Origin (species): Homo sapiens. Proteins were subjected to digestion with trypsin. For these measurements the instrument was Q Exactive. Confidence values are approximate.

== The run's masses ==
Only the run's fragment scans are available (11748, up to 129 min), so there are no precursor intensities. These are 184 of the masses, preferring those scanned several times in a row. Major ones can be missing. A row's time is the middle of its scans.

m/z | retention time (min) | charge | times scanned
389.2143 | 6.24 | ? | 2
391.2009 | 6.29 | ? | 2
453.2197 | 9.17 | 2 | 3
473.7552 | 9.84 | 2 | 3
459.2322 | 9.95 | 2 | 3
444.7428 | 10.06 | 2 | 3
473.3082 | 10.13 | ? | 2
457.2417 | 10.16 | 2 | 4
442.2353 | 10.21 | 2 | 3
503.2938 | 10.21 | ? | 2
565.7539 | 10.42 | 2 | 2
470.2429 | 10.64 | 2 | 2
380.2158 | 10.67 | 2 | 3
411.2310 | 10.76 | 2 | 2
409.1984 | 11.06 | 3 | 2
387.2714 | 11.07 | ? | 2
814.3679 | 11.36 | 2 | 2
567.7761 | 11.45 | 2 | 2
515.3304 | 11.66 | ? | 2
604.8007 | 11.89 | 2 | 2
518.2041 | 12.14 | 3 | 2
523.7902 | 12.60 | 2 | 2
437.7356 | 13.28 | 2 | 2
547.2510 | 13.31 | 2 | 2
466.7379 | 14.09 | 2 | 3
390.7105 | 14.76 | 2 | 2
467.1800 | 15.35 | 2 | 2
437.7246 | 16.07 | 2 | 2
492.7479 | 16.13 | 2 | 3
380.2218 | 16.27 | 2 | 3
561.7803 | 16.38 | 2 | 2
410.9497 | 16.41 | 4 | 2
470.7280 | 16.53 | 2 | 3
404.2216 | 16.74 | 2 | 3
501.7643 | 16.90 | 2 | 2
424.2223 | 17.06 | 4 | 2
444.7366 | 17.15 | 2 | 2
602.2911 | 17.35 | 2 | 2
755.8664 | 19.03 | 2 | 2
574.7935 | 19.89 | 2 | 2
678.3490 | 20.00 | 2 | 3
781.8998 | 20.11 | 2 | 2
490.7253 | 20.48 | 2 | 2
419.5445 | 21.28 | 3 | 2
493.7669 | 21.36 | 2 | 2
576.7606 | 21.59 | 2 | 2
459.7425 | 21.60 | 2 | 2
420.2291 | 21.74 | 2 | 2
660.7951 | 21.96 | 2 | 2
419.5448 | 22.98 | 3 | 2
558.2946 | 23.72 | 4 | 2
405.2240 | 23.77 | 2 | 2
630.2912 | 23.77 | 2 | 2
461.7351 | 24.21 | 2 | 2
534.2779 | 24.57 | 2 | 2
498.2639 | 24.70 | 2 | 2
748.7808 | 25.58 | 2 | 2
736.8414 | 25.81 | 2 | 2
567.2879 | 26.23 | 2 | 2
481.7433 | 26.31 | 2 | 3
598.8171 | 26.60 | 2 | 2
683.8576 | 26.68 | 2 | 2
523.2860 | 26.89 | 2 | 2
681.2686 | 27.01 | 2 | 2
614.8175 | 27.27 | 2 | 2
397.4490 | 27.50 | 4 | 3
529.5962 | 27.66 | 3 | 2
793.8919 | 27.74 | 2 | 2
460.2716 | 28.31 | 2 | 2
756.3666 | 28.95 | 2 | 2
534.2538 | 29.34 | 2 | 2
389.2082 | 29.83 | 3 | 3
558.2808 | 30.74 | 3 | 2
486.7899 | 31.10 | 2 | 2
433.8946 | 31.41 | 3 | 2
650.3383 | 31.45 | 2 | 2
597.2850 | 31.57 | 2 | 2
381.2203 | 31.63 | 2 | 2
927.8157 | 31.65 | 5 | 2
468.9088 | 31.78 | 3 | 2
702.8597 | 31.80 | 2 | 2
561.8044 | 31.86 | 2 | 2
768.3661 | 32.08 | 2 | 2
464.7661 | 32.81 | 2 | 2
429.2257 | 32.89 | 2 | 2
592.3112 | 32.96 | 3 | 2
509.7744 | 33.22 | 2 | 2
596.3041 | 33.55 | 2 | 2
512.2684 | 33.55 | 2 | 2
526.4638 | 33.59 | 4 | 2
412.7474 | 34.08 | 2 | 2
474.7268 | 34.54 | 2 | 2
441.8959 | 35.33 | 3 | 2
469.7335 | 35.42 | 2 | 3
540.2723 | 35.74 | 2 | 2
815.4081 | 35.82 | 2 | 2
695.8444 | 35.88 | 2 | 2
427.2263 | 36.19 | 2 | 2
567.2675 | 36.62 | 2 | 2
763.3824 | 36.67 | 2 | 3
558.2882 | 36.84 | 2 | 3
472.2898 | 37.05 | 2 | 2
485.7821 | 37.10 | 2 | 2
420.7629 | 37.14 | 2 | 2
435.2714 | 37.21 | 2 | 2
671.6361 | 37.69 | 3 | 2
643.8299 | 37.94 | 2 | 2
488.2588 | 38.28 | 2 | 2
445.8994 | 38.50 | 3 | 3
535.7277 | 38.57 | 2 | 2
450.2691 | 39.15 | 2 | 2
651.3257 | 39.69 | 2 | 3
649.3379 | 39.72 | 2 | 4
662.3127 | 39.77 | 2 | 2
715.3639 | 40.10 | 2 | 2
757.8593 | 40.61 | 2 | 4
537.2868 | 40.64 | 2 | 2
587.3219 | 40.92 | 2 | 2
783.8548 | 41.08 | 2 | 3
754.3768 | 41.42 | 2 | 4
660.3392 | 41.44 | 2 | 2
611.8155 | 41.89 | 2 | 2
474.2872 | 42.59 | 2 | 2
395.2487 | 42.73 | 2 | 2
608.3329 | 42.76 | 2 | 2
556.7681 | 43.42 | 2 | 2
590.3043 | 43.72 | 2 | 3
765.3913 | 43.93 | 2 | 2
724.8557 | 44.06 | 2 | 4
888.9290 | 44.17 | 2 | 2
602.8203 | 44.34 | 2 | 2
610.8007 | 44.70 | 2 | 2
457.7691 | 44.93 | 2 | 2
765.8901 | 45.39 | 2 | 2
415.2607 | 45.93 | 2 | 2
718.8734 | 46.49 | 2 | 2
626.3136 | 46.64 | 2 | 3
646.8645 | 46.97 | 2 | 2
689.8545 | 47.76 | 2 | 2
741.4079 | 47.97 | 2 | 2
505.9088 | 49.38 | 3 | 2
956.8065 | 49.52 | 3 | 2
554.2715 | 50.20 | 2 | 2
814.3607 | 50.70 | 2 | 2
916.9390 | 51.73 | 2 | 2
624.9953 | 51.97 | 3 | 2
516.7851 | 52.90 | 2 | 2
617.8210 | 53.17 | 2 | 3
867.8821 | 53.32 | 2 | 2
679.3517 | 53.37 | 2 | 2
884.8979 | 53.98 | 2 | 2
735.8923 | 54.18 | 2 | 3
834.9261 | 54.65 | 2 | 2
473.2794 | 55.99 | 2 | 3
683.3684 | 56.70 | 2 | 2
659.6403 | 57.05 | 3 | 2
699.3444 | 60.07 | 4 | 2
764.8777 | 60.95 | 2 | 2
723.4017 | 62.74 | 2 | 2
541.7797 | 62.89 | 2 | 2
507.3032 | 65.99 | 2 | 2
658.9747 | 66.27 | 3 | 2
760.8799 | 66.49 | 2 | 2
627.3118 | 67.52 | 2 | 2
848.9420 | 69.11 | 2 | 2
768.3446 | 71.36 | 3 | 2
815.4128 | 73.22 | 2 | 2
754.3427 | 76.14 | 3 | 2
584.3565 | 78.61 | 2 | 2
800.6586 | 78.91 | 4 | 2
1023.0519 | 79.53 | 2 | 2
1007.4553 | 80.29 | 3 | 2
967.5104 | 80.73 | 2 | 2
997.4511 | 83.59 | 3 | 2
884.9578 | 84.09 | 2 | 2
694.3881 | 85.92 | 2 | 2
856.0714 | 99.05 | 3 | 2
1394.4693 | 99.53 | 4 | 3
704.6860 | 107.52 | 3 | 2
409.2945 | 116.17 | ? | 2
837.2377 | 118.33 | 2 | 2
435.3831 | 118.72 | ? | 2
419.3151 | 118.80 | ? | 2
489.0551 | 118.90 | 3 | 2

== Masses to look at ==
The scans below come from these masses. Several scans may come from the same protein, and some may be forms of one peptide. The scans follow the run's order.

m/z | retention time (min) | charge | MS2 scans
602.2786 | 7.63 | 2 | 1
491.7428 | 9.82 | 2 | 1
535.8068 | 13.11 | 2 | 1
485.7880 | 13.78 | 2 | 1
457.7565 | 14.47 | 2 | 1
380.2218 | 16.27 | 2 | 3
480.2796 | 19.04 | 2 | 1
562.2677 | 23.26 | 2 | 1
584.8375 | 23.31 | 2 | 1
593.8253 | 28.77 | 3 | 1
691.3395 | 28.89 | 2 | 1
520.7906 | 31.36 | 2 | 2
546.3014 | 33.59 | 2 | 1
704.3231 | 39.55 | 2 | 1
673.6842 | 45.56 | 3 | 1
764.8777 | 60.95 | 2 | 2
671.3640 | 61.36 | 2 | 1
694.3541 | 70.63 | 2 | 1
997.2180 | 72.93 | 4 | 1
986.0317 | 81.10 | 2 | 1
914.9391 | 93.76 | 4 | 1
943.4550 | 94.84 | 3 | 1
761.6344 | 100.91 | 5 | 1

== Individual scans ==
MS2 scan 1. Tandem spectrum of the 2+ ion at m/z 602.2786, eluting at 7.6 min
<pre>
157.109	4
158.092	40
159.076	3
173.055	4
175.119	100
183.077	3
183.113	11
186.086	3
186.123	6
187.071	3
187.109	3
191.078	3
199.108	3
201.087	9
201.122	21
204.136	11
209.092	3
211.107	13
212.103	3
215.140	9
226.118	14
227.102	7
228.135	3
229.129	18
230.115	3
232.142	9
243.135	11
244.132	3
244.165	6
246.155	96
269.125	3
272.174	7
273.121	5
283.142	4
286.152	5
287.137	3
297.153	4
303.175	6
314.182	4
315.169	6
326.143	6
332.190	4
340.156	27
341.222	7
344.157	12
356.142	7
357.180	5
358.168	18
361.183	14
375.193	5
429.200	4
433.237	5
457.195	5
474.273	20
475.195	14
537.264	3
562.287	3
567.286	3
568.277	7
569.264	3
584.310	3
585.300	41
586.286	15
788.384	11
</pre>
Assignments: 204.136 (y2), 332.190 (y3), 433.237 (y4), 562.287 (y5), 788.384 (y7), 173.055 (b2), 186.123 (y2-H2O), 187.109 (y2-NH3), 314.182 (y3-H2O), 315.169 (y3-NH3)
Candidate sequences:
1) DGDKPEETQGK, probability 0.90
Protein: Neutral alpha-glucosidase AB (GANAB, Q14697)

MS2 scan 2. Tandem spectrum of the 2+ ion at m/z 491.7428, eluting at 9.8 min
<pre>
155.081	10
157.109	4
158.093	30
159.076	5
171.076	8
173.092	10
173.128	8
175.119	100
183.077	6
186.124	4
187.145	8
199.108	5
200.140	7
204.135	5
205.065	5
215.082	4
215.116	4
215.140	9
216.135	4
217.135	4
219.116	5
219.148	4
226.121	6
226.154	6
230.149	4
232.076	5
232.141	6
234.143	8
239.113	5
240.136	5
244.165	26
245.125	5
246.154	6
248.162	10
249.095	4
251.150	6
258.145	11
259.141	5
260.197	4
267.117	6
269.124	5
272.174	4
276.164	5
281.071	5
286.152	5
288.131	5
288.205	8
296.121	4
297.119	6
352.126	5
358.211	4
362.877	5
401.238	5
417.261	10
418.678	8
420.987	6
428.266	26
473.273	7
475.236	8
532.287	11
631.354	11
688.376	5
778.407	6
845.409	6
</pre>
Assignments: 175.119 (y1), 417.261 (y3), 532.287 (y4), 631.354 (y5), 205.065 (b2), 157.109 (y1-H2O), 158.093 (y1-NH3)
Candidate sequences:
1) M[Oxidation]GFVDNKR, probability 0.99
Protein: Dipeptidyl peptidase 4 (DPP4, P27487)

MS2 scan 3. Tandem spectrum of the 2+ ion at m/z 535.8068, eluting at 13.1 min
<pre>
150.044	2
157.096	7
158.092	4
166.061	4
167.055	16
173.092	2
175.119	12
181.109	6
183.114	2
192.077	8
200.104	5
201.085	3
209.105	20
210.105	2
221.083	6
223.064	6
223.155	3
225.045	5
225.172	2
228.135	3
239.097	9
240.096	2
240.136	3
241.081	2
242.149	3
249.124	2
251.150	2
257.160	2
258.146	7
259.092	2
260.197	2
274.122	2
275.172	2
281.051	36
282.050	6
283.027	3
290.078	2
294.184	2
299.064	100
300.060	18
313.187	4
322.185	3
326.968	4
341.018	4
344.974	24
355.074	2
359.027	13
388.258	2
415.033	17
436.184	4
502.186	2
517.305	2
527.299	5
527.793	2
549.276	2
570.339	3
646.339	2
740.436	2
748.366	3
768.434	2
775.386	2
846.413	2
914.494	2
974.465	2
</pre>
Assignments: 175.119 (y1), 914.494 (y8), 527.299 (b4), 768.434 (b7), 158.092 (y1-NH3)
Candidate sequences:
1) RLEQLGAQR, probability 0.90
Protein: NADPH--cytochrome P450 reductase (POR, P16435)

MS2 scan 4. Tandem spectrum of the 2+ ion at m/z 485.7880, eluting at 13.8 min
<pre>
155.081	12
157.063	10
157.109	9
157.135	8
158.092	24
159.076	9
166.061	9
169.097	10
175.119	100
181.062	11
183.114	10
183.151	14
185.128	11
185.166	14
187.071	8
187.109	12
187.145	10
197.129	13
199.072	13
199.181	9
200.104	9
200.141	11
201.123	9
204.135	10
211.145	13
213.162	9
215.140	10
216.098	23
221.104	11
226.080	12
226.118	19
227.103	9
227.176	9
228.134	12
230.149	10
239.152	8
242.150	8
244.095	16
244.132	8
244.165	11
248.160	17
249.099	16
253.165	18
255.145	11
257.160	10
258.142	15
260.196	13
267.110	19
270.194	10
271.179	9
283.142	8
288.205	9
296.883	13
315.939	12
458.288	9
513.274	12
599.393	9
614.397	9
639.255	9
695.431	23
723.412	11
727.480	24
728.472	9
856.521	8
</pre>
Assignments: 248.160 (y2), 458.288 (y4), 614.397 (y5), 727.480 (y6), 856.521 (y7), 244.095 (b2), 513.274 (b4), 723.412 (b6), 230.149 (y2-H2O), 226.080 (b2-H2O), 216.098 (a2)
Candidate sequences:
1) NELRPLTK, probability 0.99
Protein: Mannosyl-oligosaccharide 1,2-alpha-mannosidase IC (MAN1C1, Q9NR34)

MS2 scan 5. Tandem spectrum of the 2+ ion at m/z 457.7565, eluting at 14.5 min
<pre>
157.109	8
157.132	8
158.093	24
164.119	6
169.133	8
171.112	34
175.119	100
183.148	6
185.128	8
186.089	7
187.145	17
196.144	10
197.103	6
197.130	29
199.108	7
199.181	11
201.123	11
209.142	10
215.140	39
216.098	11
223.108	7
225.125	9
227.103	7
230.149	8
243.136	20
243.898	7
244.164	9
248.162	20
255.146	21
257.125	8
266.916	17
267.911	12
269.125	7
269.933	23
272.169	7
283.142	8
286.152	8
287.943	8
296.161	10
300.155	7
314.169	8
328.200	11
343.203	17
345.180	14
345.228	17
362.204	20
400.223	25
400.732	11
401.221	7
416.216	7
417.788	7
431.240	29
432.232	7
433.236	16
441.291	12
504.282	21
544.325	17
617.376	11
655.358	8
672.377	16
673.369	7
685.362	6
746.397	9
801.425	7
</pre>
Assignments: 175.119 (y1), 431.240 (y4), 544.325 (y5), 672.377 (y6), 801.425 (y7), 401.221 (y7(2+)), 243.136 (b2), 157.109 (y1-H2O), 158.093 (y1-NH3), 286.152 (y2-NH3), 655.358 (y6-NH3), 225.125 (b2-H2O), 215.140 (a2), 343.203 (a3), 257.125 (int GAQ)
Candidate sequences:
1) LEQLGAQR, probability 0.99
Protein: NADPH--cytochrome P450 reductase (POR, P16435)

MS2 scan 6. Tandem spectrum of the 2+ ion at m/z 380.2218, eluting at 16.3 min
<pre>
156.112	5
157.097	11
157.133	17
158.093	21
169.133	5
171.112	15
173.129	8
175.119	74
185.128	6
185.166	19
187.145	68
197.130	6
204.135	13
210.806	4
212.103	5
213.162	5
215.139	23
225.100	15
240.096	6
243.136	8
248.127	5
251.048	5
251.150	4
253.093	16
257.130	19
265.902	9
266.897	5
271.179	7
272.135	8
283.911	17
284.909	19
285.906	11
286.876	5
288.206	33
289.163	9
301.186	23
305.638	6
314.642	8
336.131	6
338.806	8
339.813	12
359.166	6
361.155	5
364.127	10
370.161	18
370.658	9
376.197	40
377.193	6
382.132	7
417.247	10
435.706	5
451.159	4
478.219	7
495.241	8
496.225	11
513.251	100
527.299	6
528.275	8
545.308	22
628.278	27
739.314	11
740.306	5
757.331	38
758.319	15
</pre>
Assignments: 175.119 (y1), 545.308 (y5), 215.139 (b2), 158.093 (y1-NH3), 527.299 (y5-H2O), 528.275 (y5-NH3), 197.130 (b2-H2O), 187.145 (a2)
Candidate sequences:
1) TLPSSVR, probability 0.50
2) TLGALER, probability 0.05
3) other, probability 0.45
Another sequence also explains some of the peaks.

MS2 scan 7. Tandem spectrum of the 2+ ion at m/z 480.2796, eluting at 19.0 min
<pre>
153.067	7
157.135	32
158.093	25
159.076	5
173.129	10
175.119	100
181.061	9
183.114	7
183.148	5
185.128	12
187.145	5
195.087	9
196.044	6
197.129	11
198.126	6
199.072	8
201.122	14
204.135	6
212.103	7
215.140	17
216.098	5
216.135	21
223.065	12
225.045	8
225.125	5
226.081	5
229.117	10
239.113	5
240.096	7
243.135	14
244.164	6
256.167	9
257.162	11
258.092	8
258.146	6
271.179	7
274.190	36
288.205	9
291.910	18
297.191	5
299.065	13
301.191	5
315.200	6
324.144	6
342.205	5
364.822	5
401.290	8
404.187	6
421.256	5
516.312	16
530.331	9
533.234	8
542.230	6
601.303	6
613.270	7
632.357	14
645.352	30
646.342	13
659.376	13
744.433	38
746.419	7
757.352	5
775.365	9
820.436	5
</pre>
Assignments: 175.119 (y1), 274.190 (y2), 516.312 (y4), 645.352 (y5), 744.433 (y6), 216.135 (b2), 315.200 (b3), 158.093 (y1-NH3), 257.162 (y2-NH3), 198.126 (b2-H2O), 297.191 (b3-H2O), 342.205 (int VEL)
Candidate sequences:
1) SKVELEVR, probability 0.98
Protein: Integrin beta-3 (ITGB3, P05106)

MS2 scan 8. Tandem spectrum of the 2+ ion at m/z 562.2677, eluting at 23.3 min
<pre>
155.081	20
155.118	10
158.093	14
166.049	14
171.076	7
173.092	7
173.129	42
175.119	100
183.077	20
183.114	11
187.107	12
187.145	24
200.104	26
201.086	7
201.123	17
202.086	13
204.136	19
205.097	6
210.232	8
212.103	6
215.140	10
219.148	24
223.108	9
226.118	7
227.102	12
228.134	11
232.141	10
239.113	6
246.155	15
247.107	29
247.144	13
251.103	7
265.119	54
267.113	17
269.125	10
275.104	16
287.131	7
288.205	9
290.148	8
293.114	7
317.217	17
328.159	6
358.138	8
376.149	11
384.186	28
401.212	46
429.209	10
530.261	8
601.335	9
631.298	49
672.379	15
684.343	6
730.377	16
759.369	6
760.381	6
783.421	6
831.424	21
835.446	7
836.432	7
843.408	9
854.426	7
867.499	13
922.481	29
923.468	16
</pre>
Assignments: 175.119 (y1), 401.212 (y3), 530.261 (y4), 631.298 (y5), 730.377 (y6), 831.424 (y7), 293.114 (b2), 158.093 (y1-NH3), 287.131 (y2-NH3), 384.186 (y3-NH3), 275.104 (b2-H2O), 376.149 (b3-H2O), 265.119 (a2)
Candidate sequences:
1) EYTVTEPER, probability 0.99
Protein: Nidogen-1 (NID1, P14543)

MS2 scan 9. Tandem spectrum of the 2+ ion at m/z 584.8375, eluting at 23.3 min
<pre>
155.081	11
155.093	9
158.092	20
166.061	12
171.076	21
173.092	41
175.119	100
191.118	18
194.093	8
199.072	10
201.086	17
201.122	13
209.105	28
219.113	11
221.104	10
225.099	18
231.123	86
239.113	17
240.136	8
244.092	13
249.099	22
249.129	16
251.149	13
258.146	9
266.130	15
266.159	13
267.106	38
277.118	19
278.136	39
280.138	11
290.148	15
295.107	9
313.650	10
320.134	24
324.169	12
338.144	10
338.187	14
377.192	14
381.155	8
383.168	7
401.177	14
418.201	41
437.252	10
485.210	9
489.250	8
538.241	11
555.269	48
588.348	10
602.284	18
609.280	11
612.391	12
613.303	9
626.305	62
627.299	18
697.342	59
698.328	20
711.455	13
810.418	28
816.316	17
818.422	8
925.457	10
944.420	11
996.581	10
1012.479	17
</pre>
Assignments: 612.391 (y5), 711.455 (y6), 996.581 (y9), 173.092 (b2), 155.081 (b2-H2O), 626.305 (b7-H2O)
Candidate sequences:
1) TADGIVSHLKK, probability 0.90
Protein: Protein disulfide-isomerase A3 (PDIA3, P30101)

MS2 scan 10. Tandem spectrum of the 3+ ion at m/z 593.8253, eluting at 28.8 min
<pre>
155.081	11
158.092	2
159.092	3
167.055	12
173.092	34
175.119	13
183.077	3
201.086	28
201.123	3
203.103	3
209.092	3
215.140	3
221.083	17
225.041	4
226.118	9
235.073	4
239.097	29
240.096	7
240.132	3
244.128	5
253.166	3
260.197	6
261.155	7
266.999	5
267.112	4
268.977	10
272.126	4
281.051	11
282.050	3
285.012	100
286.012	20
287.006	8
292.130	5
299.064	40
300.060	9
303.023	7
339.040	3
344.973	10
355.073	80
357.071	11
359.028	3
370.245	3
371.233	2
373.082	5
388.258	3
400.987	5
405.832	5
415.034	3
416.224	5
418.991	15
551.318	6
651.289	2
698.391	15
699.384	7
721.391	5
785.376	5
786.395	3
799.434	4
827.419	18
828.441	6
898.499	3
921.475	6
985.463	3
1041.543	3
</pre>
Assignments: none made
Candidate sequences: no confident match

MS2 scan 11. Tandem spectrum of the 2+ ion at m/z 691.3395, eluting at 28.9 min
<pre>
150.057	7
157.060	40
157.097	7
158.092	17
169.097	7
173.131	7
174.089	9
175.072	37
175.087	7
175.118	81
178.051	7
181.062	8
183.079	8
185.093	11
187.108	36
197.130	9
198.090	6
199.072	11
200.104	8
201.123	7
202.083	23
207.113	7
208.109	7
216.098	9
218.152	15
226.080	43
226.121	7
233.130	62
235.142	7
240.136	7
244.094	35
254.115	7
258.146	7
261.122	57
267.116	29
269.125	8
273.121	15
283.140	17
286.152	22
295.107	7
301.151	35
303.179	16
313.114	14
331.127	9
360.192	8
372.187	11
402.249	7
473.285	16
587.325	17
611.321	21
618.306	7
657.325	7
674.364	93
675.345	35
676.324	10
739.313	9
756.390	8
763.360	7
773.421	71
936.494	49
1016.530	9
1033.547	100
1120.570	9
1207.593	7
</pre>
Assignments: 175.118 (y1), 303.179 (y2), 402.249 (y3), 473.285 (y4), 587.325 (y5), 674.364 (y6), 773.421 (y7), 936.494 (y8), 1033.547 (y9), 1120.570 (y10), 1207.593 (y11), 175.072 (b2), 158.092 (y1-NH3), 286.152 (y2-NH3), 657.325 (y6-NH3), 756.390 (y7-NH3), 1016.530 (y9-NH3), 157.060 (b2-H2O), 244.094 (b3-H2O), 331.127 (b4-H2O), 157.097 (int SP-CO), 169.097 (int VS-H2O), 174.089 (int SN-CO), 185.093 (int SP), 187.108 (int VS), 202.083 (int SN), 233.130 (int PY-CO), 261.122 (int PY), 273.121 (int SNA), 283.140 (int VSN-H2O), 301.151 (int VSN), 360.192 (int PYV), 372.187 (int VSNA)
Candidate sequences:
1) SSSSPYVSNAVQR, probability 0.99
Protein: Angiopoietin-2 (ANGPT2, O15123)

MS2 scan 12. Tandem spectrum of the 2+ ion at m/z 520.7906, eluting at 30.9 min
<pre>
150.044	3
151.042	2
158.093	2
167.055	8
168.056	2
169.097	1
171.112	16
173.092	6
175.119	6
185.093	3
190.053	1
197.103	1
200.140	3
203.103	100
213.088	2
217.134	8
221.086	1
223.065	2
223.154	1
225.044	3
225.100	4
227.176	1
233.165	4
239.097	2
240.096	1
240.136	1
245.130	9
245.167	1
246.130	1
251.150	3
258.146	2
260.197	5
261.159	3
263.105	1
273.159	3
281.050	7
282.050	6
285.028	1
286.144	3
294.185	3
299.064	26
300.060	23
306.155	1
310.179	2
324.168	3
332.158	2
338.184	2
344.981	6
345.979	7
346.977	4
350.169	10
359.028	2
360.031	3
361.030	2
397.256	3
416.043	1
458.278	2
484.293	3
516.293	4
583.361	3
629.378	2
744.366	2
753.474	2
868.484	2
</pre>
Against scan 9, the neutral mass is about 128.09 Da lighter. Recurring here: that scan's b2. Moved by the same mass: scan 9's y5 to 484.293 (y4 here), y6 to 583.361 (y5 here), y9 to 868.484 (y8 here).
Assignments: 260.197 (y2), 397.256 (y3), 484.293 (y4), 583.361 (y5), 753.474 (y7), 868.484 (y8), 173.092 (b2)
Candidate sequences:
1) TADGIVSHLK, probability 0.90
Protein: Protein disulfide-isomerase A3 (PDIA3, P30101)

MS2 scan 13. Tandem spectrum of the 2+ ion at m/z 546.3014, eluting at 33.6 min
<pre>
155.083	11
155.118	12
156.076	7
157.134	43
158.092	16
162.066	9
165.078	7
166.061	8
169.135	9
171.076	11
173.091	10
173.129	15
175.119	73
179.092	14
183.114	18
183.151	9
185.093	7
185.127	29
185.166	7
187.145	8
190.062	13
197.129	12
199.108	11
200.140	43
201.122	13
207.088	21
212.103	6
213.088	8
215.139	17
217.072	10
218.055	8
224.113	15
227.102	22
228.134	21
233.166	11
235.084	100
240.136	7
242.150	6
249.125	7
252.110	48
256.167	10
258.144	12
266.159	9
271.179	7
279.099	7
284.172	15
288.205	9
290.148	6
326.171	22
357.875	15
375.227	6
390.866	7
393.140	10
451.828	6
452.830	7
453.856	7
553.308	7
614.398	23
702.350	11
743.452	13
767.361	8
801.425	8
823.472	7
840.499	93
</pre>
Assignments: 175.119 (y1), 288.205 (y2), 614.398 (y5), 743.452 (y6), 840.499 (y7), 252.110 (b2), 158.092 (y1-NH3), 271.179 (y2-NH3), 823.472 (y7-NH3), 235.084 (b2-NH3), 224.113 (a2), 326.171 (int PEV)
Candidate sequences:
1) NHPEVLNIR, probability 0.99
Protein: Disintegrin and metalloproteinase domain-containing protein 12 (ADAM12, O43184)

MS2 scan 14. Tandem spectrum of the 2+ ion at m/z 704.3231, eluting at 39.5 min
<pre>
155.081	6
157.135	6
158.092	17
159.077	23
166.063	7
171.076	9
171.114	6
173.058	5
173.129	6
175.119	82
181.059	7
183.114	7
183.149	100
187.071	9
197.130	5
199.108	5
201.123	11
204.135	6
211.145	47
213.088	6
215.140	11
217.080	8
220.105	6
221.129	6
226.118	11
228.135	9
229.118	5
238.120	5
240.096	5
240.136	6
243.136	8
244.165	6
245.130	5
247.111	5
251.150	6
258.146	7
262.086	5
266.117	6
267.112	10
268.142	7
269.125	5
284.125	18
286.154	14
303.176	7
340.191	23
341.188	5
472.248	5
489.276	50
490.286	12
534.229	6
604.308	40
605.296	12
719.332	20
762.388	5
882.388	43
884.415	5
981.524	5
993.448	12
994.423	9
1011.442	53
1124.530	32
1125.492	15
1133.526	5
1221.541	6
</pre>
Assignments: 175.119 (y1), 303.176 (y2), 489.276 (y4), 604.308 (y5), 719.332 (y6), 882.388 (y7), 1011.442 (y8), 1124.530 (y9), 187.071 (b2), 284.125 (b3), 158.092 (y1-NH3), 286.154 (y2-NH3), 472.248 (y4-NH3), 994.423 (y8-NH3), 266.117 (b3-H2O), 159.077 (a2), 183.149 (int PL-CO), 211.145 (int PL), 215.140 (int LE-CO), 228.135 (int VQ), 243.136 (int LE)
Candidate sequences:
1) DAPLEYDDSVQR, probability 0.99
Protein: Angiopoietin-2 (ANGPT2, O15123)

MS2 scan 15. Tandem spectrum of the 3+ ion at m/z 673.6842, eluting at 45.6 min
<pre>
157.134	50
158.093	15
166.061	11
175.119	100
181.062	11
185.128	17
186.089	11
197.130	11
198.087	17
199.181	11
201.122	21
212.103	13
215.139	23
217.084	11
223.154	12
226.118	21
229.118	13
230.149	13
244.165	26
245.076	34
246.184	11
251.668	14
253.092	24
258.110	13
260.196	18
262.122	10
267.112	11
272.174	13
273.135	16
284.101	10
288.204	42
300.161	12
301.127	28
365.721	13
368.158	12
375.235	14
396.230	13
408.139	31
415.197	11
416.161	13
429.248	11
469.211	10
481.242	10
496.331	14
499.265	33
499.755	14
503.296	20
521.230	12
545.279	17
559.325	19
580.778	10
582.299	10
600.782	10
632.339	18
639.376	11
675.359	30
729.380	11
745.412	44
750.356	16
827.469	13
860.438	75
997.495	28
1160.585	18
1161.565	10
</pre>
Assignments: 246.184 (y2), 496.331 (y4), 827.469 (y7), 230.149 (b2), 750.356 (b6)
Candidate sequences:
1) TKDEYLINSQTTEHIVK, probability 0.90
Protein: Isoleucine--tRNA ligase, mitochondrial (IARS2, Q9NSE4)

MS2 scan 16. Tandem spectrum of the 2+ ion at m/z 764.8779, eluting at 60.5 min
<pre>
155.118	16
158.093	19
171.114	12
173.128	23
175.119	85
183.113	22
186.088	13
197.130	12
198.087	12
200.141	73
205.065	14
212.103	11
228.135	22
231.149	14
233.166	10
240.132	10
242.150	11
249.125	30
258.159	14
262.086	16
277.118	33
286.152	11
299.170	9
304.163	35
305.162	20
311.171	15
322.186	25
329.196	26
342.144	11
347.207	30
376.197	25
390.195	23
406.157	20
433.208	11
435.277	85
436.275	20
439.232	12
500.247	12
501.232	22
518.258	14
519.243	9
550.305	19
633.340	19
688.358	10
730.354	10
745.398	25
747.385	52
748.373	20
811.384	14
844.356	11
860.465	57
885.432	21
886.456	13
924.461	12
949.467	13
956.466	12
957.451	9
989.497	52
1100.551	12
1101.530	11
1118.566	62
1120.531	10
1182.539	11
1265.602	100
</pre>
Assignments: 175.119 (y1), 322.186 (y2), 435.277 (y3), 550.305 (y4), 811.384 (y6), 924.461 (y7), 1182.539 (y9), 200.141 (b2), 347.207 (b3), 158.093 (y1-NH3), 305.162 (y2-NH3), 860.465 (y7-CH4SO), 518.258 (y8-H2O(2+)), 183.113 (b2-NH3), 329.196 (b3-H2O), 519.243 (int FEEL)
Candidate sequences:
1) AKFEELNM[Oxidation]DLFR, probability 0.99
Protein: Endoplasmic reticulum chaperone BiP (HSPA5, P11021)

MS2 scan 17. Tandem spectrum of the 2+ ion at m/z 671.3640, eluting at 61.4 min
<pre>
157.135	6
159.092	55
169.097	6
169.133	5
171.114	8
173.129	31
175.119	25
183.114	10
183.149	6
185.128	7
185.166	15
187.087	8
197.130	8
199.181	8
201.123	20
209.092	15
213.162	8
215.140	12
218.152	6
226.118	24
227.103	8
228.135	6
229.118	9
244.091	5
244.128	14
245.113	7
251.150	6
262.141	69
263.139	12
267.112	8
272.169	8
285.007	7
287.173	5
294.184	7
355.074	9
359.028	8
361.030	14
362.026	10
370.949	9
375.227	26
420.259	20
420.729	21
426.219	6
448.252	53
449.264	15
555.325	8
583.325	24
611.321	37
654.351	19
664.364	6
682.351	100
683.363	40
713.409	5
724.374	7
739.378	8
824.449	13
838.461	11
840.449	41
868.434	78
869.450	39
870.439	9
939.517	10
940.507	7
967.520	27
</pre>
Assignments: none made
Candidate sequences: no reliable match

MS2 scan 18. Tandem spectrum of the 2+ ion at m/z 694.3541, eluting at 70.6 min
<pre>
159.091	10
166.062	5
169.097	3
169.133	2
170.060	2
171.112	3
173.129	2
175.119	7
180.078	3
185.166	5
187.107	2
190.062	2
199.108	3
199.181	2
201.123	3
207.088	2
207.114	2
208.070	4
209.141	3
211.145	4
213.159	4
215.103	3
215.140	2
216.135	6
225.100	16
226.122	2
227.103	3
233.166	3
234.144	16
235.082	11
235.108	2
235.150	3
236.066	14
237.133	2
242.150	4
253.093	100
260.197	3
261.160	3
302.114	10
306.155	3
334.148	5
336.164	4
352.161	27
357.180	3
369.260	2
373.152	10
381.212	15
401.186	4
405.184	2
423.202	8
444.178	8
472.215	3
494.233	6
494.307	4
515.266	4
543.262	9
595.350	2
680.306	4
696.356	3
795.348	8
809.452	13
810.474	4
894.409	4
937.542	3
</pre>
Assignments: 234.144 (y2), 381.212 (y3), 494.307 (y4), 253.093 (b2), 352.161 (b3), 423.202 (b4), 494.233 (b5), 680.306 (b6), 795.348 (b7), 894.409 (b8), 216.135 (y2-H2O), 235.082 (b2-H2O), 334.148 (b3-H2O), 405.184 (b4-H2O), 225.100 (a2), 171.112 (int VA), 185.166 (int VI-CO), 187.107 (int DV-CO), 207.114 (int FS-CO), 209.141 (int HV-CO), 213.159 (int VI), 215.103 (int DV), 233.166 (int IF-CO), 235.108 (int FS), 237.133 (int HV), 242.150 (int VAA), 261.160 (int IF), 302.114 (int WD), 373.152 (int AWD), 472.215 (int AWDV), 159.091 (imm. W)
Candidate sequences:
1) DHVAAWDVIFSK, probability 0.99
Protein: Cholesterol side-chain cleavage enzyme, mitochondrial (CYP11A1, P05108)

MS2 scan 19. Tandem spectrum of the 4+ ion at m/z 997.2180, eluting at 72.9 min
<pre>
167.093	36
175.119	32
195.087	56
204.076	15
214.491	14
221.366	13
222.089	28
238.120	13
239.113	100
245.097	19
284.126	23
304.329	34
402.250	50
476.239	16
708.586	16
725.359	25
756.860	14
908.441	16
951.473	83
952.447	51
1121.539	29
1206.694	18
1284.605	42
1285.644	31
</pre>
Assignments: 175.119 (y1), 402.250 (y3), 725.359 (y6), 951.473 (y8), 476.239 (y8(2+)), 239.113 (b2)
Candidate sequences:
1) THSDSKPYGPM[Oxidation]SVGLDFSLPGM[Oxidation]EHVYGIPEHADNLR, probability 0.60
2) other, probability 0.40
Protein: Neutral alpha-glucosidase AB (GANAB, Q14697), if the peptide is right

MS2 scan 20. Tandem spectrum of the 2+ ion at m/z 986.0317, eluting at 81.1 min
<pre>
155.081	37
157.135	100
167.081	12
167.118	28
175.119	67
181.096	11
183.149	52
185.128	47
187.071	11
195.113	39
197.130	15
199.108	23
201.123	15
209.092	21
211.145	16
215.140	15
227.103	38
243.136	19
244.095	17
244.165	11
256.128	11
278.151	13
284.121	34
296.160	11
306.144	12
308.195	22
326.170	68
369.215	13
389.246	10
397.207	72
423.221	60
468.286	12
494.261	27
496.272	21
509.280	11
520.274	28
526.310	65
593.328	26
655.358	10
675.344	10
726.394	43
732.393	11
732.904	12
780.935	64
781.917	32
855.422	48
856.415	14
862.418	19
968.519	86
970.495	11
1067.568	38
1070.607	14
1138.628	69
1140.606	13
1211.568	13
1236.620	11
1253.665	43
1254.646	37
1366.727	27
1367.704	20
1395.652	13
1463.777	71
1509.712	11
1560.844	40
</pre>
Assignments: 175.119 (y1), 389.246 (y3), 526.310 (y4), 655.358 (y5), 726.394 (y6), 855.422 (y7), 968.519 (y8), 1067.568 (y9), 1138.628 (y10), 1253.665 (y11), 1366.727 (y12), 1463.777 (y13), 732.393 (y13(2+)), 1560.844 (y14), 780.935 (y14(2+)), 185.128 (b2), 509.280 (y4-NH3), 1236.620 (y11-NH3), 675.344 (y12-NH3(2+)), 167.118 (b2-H2O), 296.160 (b3-H2O), 157.135 (a2), 183.149 (int PL-CO), 187.071 (int DA), 195.113 (int PP), 197.130 (int TL-H2O), 199.108 (int EP-CO), 209.092 (int EP-H2O), 211.145 (int PL), 215.140 (int TL), 227.103 (int EP), 243.136 (int IE), 308.195 (int PPL), 326.170 (int PLD), 397.207 (int PLDA), 423.221 (int PPLD), 494.261 (int PPLDA), 520.274 (int PPPLD), 593.328 (int PPLDAV)
Candidate sequences:
1) AIEPPPLDAVIEAEHTLR, probability 0.98
Protein: ATP-dependent RNA helicase A (DHX9, Q08211)

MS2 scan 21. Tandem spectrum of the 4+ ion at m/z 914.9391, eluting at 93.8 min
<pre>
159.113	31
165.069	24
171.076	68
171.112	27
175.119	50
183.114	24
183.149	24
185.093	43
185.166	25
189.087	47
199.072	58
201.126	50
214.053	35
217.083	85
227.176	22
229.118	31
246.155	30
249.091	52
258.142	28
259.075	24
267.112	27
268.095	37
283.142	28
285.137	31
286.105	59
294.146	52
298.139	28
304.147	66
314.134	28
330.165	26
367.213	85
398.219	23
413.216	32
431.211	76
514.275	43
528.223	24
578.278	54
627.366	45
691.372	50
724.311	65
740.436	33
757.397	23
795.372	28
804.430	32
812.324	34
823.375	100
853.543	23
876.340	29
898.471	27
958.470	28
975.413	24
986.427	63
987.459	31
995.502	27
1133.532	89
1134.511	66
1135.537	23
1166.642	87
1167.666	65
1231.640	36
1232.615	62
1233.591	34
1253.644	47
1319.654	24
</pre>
Assignments: 294.146 (y2), 431.211 (y3), 578.278 (y4), 691.372 (y5), 804.430 (y6), 217.083 (b2), 724.311 (b6), 823.375 (b7), 986.427 (b8), 367.213 (y3-CH4SO), 514.275 (y4-CH4SO), 627.366 (y5-CH4SO), 199.072 (b2-H2O), 189.087 (a2), 314.134 (int PTD), 330.165 (int LDT), 398.219 (int LFH)
Candidate sequences:
1) TDC[Carbamidomethyl]PIHVYFVLDTSESVTM[Oxidation]QSPTDILLFHM[Oxidation]K, probability 0.90
Protein: Collagen alpha-2(VI) chain (COL6A2, P12110)

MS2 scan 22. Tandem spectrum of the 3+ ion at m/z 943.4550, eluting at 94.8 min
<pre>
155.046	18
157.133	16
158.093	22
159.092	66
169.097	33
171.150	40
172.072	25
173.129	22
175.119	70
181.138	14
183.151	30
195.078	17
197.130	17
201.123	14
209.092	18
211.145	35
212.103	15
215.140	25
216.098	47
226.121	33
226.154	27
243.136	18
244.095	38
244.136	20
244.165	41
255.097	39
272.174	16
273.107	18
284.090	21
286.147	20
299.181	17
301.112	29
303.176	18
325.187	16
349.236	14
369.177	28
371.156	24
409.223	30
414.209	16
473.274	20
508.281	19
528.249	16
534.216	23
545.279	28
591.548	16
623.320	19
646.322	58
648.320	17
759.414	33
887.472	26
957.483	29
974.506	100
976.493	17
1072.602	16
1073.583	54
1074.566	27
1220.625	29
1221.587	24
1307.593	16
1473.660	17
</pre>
Assignments: 175.119 (y1), 303.176 (y2), 545.279 (y4), 646.322 (y5), 759.414 (y6), 887.472 (y7), 974.506 (y8), 1073.583 (y9), 1220.625 (y10), 1307.593 (b12), 158.093 (y1-NH3), 286.147 (y2-NH3), 414.209 (y3-NH3), 528.249 (y4-NH3), 957.483 (y8-NH3), 301.112 (int GNE), 371.156 (int PSGE), 534.216 (int PSGEY), 159.092 (imm. W)
Candidate sequences:
1) VGFGNPSGEYWLGNEFVSQLTNQQR with an M+1 precursor, probability 0.90
Protein: Angiopoietin-2 (ANGPT2, O15123)

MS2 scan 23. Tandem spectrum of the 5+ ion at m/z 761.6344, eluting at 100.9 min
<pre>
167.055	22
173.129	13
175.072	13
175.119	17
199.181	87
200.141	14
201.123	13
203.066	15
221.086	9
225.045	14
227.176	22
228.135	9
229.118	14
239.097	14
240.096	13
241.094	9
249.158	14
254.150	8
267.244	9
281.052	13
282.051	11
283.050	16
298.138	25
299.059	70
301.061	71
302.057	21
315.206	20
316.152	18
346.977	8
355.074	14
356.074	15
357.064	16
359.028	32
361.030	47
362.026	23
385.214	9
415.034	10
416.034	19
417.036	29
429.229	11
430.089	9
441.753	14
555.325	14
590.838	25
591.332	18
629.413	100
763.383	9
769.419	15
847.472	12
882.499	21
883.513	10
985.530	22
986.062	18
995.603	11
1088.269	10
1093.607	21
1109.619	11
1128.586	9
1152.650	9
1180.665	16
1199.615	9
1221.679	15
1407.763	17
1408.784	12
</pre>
Assignments: none made
Candidate sequences: unidentified

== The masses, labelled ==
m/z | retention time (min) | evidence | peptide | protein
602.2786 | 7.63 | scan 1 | DGDKPEETQGK | GANAB
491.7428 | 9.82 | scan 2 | M[Oxidation]GFVDNKR | DPP4
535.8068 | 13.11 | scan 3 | RLEQLGAQR | POR
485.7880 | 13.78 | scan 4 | NELRPLTK | MAN1C1
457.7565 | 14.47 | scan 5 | LEQLGAQR | POR
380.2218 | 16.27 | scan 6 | TLPSSVR (uncertain) | -
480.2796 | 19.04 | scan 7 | SKVELEVR | ITGB3
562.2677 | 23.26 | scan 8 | EYTVTEPER | NID1
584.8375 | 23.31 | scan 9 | TADGIVSHLKK | PDIA3
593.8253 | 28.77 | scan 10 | not assigned | -
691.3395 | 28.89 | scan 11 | SSSSPYVSNAVQR | ANGPT2
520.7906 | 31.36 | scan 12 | TADGIVSHLK | PDIA3
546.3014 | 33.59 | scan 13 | NHPEVLNIR | ADAM12
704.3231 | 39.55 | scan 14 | DAPLEYDDSVQR | ANGPT2
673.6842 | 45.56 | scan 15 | TKDEYLINSQTTEHIVK | IARS2
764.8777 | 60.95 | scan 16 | AKFEELNM[Oxidation]DLFR | HSPA5
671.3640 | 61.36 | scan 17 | not assigned | -
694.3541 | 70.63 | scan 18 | DHVAAWDVIFSK | CYP11A1
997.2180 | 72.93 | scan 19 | THSDSKPYGPM[Oxidation]SVGLDFSLPGM[Oxidation]EHVYGIPEHADNLR (uncertain) | GANAB, if the peptide is right
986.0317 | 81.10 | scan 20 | AIEPPPLDAVIEAEHTLR | DHX9
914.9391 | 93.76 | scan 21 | TDC[Carbamidomethyl]PIHVYFVLDTSESVTM[Oxidation]QSPTDILLFHM[Oxidation]K | COL6A2
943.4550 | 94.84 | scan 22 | VGFGNPSGEYWLGNEFVSQLTNQQR with an M+1 precursor | ANGPT2
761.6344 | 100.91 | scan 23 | not assigned | -

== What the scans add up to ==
- Scans 3 and 5: 2 peptides of NADPH--cytochrome P450 reductase (POR, P16435). These scans cover residues 191-199 of its 677 residues.
- Scans 9 and 12: 2 peptides of Protein disulfide-isomerase A3 (PDIA3, P30101). These scans cover residues 120-130 of its 505 residues.
- Scans 11, 14 and 22: 3 peptides of Angiopoietin-2 (ANGPT2, O15123). These scans cover residues 55-79 and 344-368 of its 496 residues.